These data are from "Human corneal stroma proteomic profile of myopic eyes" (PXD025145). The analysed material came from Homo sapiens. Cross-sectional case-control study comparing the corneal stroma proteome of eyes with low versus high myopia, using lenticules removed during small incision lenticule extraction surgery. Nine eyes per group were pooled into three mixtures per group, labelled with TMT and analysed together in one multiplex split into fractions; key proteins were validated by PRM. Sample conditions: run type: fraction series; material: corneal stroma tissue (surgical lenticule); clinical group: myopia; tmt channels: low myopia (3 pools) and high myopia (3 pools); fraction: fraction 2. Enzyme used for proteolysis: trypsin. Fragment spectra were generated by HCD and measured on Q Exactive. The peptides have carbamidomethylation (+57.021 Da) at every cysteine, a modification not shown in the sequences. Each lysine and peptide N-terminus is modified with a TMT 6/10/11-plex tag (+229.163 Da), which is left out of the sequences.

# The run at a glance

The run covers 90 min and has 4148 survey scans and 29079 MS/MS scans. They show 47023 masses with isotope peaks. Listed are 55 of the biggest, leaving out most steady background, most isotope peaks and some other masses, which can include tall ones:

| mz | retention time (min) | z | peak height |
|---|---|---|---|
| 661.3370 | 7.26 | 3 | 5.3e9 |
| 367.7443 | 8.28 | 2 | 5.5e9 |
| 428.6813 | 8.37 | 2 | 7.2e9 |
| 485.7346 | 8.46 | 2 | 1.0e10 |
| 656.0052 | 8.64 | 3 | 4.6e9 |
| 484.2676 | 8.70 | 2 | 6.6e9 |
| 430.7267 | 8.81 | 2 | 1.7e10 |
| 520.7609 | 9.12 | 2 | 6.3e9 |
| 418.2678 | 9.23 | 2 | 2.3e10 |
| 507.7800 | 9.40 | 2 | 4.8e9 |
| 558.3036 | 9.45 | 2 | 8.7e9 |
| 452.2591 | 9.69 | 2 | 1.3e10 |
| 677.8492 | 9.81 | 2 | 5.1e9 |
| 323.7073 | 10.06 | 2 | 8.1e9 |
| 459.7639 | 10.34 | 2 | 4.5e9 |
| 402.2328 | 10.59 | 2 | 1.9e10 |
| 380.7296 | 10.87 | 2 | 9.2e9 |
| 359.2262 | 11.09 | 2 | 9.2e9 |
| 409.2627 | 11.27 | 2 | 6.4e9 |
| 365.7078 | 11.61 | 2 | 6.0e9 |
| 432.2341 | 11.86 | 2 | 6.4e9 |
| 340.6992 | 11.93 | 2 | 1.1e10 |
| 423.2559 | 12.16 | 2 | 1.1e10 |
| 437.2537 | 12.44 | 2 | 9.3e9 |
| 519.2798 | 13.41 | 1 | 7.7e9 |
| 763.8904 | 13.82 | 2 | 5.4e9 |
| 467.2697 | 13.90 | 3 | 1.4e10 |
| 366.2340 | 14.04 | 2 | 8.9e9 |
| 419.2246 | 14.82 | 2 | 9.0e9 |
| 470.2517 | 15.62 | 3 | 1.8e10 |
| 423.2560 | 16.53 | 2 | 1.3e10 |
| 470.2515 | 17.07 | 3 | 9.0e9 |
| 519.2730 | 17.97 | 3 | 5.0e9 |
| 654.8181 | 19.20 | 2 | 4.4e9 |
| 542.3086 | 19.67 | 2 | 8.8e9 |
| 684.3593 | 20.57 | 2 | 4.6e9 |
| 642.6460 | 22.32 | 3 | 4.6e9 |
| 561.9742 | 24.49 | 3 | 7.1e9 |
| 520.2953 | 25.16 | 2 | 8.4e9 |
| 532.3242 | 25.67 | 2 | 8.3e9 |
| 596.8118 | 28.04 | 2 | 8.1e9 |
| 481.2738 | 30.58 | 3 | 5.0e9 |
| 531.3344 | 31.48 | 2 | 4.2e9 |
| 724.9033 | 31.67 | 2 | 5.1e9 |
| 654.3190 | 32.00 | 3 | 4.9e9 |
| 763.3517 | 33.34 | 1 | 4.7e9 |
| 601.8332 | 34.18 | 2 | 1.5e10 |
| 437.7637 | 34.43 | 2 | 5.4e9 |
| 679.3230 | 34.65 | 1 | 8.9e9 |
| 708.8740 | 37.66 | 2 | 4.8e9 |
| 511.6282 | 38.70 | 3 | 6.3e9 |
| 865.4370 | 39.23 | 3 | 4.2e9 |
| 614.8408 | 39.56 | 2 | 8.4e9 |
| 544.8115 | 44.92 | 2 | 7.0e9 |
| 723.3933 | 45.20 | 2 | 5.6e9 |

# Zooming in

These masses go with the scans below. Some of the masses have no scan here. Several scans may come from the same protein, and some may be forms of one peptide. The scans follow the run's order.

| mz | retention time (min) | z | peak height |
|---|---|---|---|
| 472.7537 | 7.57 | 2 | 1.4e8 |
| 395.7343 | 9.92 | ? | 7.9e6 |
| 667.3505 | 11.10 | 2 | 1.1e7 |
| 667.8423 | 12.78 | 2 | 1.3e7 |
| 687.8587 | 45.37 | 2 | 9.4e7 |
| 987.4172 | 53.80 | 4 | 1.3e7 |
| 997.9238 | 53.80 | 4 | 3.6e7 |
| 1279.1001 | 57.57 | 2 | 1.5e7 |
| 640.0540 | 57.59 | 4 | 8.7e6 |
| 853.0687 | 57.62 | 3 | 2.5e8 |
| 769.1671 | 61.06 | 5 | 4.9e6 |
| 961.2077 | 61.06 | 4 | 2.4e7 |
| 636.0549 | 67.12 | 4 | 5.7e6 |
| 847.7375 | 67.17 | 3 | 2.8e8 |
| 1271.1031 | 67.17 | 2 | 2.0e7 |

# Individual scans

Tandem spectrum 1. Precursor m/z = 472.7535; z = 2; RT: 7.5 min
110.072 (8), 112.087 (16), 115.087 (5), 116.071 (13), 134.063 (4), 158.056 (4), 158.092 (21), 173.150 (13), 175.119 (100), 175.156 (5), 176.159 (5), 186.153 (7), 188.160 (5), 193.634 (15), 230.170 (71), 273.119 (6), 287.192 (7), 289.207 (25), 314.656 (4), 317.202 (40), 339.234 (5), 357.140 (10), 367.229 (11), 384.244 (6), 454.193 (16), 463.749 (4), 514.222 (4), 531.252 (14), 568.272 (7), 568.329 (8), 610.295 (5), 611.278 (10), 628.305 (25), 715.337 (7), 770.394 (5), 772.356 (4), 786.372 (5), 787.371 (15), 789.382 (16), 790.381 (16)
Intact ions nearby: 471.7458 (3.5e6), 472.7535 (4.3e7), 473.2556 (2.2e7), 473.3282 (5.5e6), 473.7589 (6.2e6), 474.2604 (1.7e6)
Peptide candidates:
  SPPGSDR: 95%
Ion assignments: immonium R-NH3 (112.087) | y1-NH3 (158.092) | y1 (175.119) | whole tag (230.170) | y2-NH3 (273.119) | a1 (289.207) | y6^2 (314.656) | b1 (317.202) | internal PGSD (357.140) | internal PPGSD (454.193) | precursor-H2O^2 (463.749) | y5-NH3 (514.222) | y5 (531.252) | b4 (568.329) | y6-H2O (610.295) | y6-NH3 (611.278) | y6 (628.305) | b6 (770.394)

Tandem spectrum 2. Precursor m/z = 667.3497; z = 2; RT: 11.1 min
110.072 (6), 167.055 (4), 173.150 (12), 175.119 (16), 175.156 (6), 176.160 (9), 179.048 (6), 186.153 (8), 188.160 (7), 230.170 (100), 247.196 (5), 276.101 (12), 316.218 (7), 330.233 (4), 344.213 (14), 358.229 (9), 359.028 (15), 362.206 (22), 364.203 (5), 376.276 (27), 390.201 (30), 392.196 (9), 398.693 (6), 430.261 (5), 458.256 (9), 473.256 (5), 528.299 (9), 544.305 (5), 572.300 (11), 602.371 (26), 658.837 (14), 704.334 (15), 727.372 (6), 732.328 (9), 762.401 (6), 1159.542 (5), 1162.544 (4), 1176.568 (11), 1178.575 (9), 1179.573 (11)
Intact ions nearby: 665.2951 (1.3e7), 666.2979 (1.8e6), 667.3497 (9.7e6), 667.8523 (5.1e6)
Peptide candidates:
  NNNCPEK: 98%
Ion assignments: whole tag (230.170) | a1 (316.218) | b1 (344.213) | y1 (376.276) | a2 (430.261) | b2 (458.256) | a3 (544.305) | b3 (572.300) | y3 (602.371) | precursor-NH3^2 (658.837) | a4 (704.334) | b4 (732.328) | y4 (762.401)

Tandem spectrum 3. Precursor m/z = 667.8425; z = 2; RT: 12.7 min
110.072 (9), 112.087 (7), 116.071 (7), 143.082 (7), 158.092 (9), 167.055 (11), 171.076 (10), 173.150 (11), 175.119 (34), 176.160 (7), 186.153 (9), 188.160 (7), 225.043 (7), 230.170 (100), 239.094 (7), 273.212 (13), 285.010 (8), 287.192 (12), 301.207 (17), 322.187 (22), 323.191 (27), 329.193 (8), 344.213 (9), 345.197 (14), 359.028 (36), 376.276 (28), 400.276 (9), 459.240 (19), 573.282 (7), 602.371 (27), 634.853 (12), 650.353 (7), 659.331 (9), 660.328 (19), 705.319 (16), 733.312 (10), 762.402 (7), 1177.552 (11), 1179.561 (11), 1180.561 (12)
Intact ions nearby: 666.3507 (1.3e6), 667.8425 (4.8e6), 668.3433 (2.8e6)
Relative to scan 2, the neutral mass is about 0.99 Da heavier. The peaks in common include that scan's y1, y3 and y4. Moved by the same mass: that scan's b1 to 345.197, b2 to 459.240, b3 to 573.282, b4 to 733.312.
Peptide candidates:
  N(deam)NNCPEK: 70%
  NN(deam)NCPEK: 30%
Ion assignments for the leading candidate: whole tag (230.170) | b1 (345.197) | y1 (376.276) | b2 (459.240) | b3 (573.282) | y3 (602.371) | precursor-NH3^2 (659.331) | a4 (705.319) | b4 (733.312) | y4 (762.402)

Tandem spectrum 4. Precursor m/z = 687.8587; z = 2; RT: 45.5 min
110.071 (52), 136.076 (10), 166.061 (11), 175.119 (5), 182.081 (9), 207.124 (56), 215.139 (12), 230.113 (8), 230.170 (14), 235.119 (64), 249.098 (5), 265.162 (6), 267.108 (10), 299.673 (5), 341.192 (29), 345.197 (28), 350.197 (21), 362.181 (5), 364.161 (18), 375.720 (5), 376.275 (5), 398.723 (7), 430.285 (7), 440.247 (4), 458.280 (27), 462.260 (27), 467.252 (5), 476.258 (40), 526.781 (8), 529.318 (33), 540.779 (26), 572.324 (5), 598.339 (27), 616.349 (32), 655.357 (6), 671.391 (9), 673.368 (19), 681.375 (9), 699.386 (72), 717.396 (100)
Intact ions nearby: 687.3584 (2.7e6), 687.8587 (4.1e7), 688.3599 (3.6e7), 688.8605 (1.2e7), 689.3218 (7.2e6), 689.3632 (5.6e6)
Peptide candidates:
  DIASTPHELY: 99%
Ion assignments: immonium H (110.071) | immonium Y (136.076) | y1 (182.081) | internal PH-CO (207.124) | whole tag (230.170) | internal PH (235.119) | internal HE-H2O (249.098) | internal HE (267.108) | b1 (345.197) | internal PHE (364.161) | a2 (430.285) | b2 (458.280) | b7-H2O^2 (467.252) | b7^2 (476.258) | b3 (529.318) | b8^2 (540.779) | b4-H2O (598.339) | b4 (616.349) | b5-H2O (699.386) | b5 (717.396)

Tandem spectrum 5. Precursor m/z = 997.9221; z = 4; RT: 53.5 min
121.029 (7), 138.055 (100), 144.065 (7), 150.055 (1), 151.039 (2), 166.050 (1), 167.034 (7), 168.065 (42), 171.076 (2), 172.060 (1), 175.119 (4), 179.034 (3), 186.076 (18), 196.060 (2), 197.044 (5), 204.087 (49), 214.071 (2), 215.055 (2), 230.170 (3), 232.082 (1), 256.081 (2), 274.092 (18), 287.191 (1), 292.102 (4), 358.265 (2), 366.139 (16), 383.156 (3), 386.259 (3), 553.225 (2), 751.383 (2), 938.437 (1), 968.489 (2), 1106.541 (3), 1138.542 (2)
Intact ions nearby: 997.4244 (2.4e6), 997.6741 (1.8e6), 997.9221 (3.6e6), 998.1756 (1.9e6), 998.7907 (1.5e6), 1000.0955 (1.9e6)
Peptide candidates: no confident match

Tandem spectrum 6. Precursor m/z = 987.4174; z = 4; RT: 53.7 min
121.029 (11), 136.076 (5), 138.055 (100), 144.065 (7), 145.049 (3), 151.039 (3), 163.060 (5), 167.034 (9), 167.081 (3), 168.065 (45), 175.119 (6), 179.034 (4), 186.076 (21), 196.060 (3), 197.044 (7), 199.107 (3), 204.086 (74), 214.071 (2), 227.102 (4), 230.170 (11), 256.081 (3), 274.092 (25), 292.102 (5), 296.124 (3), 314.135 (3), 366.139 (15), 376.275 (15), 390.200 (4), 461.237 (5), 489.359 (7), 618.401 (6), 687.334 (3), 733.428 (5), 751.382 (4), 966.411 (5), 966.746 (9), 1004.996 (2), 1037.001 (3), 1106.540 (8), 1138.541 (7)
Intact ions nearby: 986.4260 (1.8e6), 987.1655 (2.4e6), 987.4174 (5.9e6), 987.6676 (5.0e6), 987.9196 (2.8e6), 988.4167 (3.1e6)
Peptide candidates: no peptide assigned

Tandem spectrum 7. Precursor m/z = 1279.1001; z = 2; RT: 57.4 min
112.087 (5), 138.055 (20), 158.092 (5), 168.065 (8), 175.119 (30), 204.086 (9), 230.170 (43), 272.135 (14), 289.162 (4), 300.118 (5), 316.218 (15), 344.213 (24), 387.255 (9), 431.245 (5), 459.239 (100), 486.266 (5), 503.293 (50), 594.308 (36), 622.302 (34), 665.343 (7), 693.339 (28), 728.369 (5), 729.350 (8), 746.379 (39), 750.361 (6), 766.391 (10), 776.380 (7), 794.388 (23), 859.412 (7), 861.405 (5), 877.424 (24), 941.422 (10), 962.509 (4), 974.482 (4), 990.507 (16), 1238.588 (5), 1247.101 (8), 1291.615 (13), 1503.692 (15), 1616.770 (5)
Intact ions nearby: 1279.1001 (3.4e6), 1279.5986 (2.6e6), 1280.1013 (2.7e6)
Peptide candidates:
  NDYATM(ox)LPDSTEIDQDTINR: 99%
Ion assignments: immonium R-NH3 (112.087) | y1-NH3 (158.092) | y1 (175.119) | whole tag (230.170) | y2-NH3 (272.135) | y2 (289.162) | internal PDS (300.118) | a1 (316.218) | b1 (344.213) | a2 (431.245) | b2 (459.239) | y4-NH3 (486.266) | y4 (503.293) | a3 (594.308) | b3 (622.302) | a4 (665.343) | b4 (693.339) | y6-H2O (728.369) | y6-NH3 (729.350) | y6 (746.379) | a5 (766.391) | b5-H2O (776.380) | b5 (794.388) | y7 (861.405) | b6-CH4SO (877.424) | b6 (941.422) | y8 (974.482) | b7-CH4SO (990.507) | precursor-CH4SO^2 (1247.101) | y11 (1291.615) | y13 (1503.692) | y14 (1616.770)

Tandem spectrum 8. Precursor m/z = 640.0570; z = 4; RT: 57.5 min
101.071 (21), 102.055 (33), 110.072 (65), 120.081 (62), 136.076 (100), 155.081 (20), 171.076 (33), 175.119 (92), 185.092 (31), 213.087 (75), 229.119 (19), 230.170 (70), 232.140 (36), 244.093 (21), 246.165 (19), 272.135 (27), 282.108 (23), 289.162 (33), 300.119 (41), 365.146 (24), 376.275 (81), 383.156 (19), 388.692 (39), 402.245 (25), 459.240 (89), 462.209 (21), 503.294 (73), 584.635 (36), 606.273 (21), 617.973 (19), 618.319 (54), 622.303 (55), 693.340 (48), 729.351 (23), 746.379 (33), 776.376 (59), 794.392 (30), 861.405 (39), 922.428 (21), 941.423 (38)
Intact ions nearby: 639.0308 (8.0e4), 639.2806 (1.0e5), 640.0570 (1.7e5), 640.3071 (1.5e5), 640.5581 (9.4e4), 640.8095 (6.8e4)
The same neutral mass as scan 7, at another charge and at about the same time. The peaks in common include that scan's b4, b5, b6, y1, y2, y4, y6 and y7.
Peptide candidates:
  NDYATM(ox)LPDSTEIDQDTINR: 90%
Ion assignments: immonium Q (101.071) | immonium E (102.055) | immonium Y (136.076) | y1 (175.119) | internal PD-CO (185.092) | internal PD (213.087) | internal ID (229.119) | whole tag (230.170) | internal DQ (244.093) | y2-NH3 (272.135) | internal PDS-H2O (282.108) | y2 (289.162) | internal PDS (300.119) | y3 (402.245) | b2 (459.240) | y4 (503.294) | y5 (618.319) | b3 (622.303) | b4 (693.340) | y6-NH3 (729.351) | y6 (746.379) | b5-H2O (776.376) | b5 (794.392) | y7 (861.405) | b6 (941.423)

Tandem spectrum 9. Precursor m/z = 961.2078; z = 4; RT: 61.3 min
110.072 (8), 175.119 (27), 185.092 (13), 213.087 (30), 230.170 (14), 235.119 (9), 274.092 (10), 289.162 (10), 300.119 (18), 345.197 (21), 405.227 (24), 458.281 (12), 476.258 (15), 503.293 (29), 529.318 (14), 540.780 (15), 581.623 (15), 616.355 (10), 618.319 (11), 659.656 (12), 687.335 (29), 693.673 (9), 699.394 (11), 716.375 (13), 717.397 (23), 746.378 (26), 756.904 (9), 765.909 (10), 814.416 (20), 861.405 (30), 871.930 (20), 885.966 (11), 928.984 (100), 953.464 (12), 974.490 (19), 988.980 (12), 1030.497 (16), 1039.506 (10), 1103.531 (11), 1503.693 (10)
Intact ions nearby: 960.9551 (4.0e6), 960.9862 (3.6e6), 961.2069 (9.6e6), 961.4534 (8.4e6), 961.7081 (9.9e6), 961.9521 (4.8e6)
Peptide candidates:
  DIASTPHELYRN(deam)DYATM(ox)LPDSTEIDQDTINR with an M+1 precursor: 90%
Ion assignments: immonium H (110.072) | y1 (175.119) | internal PD-CO (185.092) | internal PD (213.087) | whole tag (230.170) | internal PH (235.119) | y2 (289.162) | internal PDS (300.119) | b1 (345.197) | b2 (458.281) | b7^2 (476.258) | y4 (503.293) | b3 (529.318) | b8^2 (540.780) | b13^3 (581.623) | b4 (616.355) | y5 (618.319) | b15^3 (659.656) | b5-H2O (699.394) | b5 (717.397) | y6 (746.378) | b11^2 (756.904) | b12^2 (814.416) | y7 (861.405) | b13^2 (871.930) | b14^2 (953.464) | y8 (974.490) | b15^2 (988.980) | b16-H2O^2 (1030.497) | b16^2 (1039.506) | y9 (1103.531) | y13 (1503.693)

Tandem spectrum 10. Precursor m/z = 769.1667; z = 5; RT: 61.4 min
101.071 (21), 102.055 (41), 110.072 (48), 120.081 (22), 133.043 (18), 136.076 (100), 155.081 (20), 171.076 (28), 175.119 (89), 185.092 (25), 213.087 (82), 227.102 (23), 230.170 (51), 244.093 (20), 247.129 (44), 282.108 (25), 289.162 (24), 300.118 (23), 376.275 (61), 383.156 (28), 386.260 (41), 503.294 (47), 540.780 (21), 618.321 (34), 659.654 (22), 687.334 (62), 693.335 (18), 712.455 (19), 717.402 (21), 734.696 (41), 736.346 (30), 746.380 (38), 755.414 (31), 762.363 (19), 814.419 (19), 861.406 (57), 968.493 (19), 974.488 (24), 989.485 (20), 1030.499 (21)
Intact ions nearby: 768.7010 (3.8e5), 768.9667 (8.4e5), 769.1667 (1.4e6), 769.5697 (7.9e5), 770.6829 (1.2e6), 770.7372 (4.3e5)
Peptide candidates:
  DIASTPHELYRN(deam)DYATM(ox)LPDSTEIDQDTINR with an M+1 precursor: 90%
Ion assignments: immonium Q (101.071) | immonium E (102.055) | immonium H (110.072) | immonium Y (136.076) | y1 (175.119) | internal PD-CO (185.092) | internal PD (213.087) | whole tag (230.170) | internal DQ (244.093) | internal PDS-H2O (282.108) | y2 (289.162) | internal PDS (300.118) | y4 (503.294) | b8^2 (540.780) | y5 (618.321) | b15^3 (659.654) | b16^3 (693.335) | b5 (717.402) | y6 (746.380) | b12^2 (814.419) | y7 (861.406) | y8 (974.488) | b16-H2O^2 (1030.499)

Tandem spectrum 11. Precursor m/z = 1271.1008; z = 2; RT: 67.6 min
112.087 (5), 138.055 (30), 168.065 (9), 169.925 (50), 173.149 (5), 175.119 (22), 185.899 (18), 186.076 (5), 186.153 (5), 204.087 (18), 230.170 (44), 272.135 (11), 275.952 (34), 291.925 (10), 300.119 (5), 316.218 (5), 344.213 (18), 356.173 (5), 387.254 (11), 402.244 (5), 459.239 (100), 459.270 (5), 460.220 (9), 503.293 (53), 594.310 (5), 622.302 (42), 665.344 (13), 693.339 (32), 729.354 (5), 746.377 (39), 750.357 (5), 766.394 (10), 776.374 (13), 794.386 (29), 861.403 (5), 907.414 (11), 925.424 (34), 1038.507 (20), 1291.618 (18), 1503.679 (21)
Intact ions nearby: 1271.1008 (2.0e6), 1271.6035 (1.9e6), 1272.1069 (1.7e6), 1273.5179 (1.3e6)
Compared with scan 7, this peptide measures about 16.00 Da lighter. Recurring here: that scan's b4, b5, y1, y4, y6, y7, y11 and y13. Moved by the same mass: scan 7's b6 to 925.424.
Peptide candidates:
  NDYATMLPDSTEIDQDTINR: 99%
Ion assignments: immonium R-NH3 (112.087) | y1 (175.119) | whole tag (230.170) | y2-NH3 (272.135) | internal PDS (300.119) | a1 (316.218) | b1 (344.213) | y3 (402.244) | b2 (459.239) | y4 (503.293) | a3 (594.310) | b3 (622.302) | a4 (665.344) | b4 (693.339) | y6-NH3 (729.354) | y6 (746.377) | a5 (766.394) | b5-H2O (776.374) | b5 (794.386) | y7 (861.403) | b6-H2O (907.414) | b6 (925.424) | b7 (1038.507) | y11 (1291.618) | y13 (1503.679)

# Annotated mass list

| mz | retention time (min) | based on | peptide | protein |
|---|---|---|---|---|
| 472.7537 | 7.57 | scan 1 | SPPGSDR | COL6A2 (or a close relative) |
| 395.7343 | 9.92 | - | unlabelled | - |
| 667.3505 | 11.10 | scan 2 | NNNCPEK | COL6A2 |
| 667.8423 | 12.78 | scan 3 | N(deam)NNCPEK (site uncertain) | COL6A2 |
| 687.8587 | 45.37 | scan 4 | DIASTPHELY | COL6A2 |
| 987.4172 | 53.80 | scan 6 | unlabelled | - |
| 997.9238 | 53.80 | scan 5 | unlabelled | - |
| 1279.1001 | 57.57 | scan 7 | NDYATM(ox)LPDSTEIDQDTINR | COL6A2 |
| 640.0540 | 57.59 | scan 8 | NDYATM(ox)LPDSTEIDQDTINR | COL6A2 |
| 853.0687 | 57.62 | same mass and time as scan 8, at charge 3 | NDYATM(ox)LPDSTEIDQDTINR | COL6A2 |
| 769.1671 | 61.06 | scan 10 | DIASTPHELYRN(deam)DYATM(ox)LPDSTEIDQDTINR with an M+1 precursor | COL6A2 |
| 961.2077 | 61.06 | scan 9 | DIASTPHELYRN(deam)DYATM(ox)LPDSTEIDQDTINR with an M+1 precursor | COL6A2 |
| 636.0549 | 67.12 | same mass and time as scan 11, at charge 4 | NDYATMLPDSTEIDQDTINR | COL6A2 |
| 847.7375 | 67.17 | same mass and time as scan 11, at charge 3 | NDYATMLPDSTEIDQDTINR | COL6A2 |
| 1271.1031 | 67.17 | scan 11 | NDYATMLPDSTEIDQDTINR | COL6A2 |

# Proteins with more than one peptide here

- Scans 1, 2, 3, 4, 7, 8, 9, 10 and 11: 5 peptides of Collagen alpha-2(VI) chain (COL6A2, P12110). These scans cover residues 34-40, 109-115 and 203-233 of its 1019 residues. 1 of the peptides could also come from a close relative.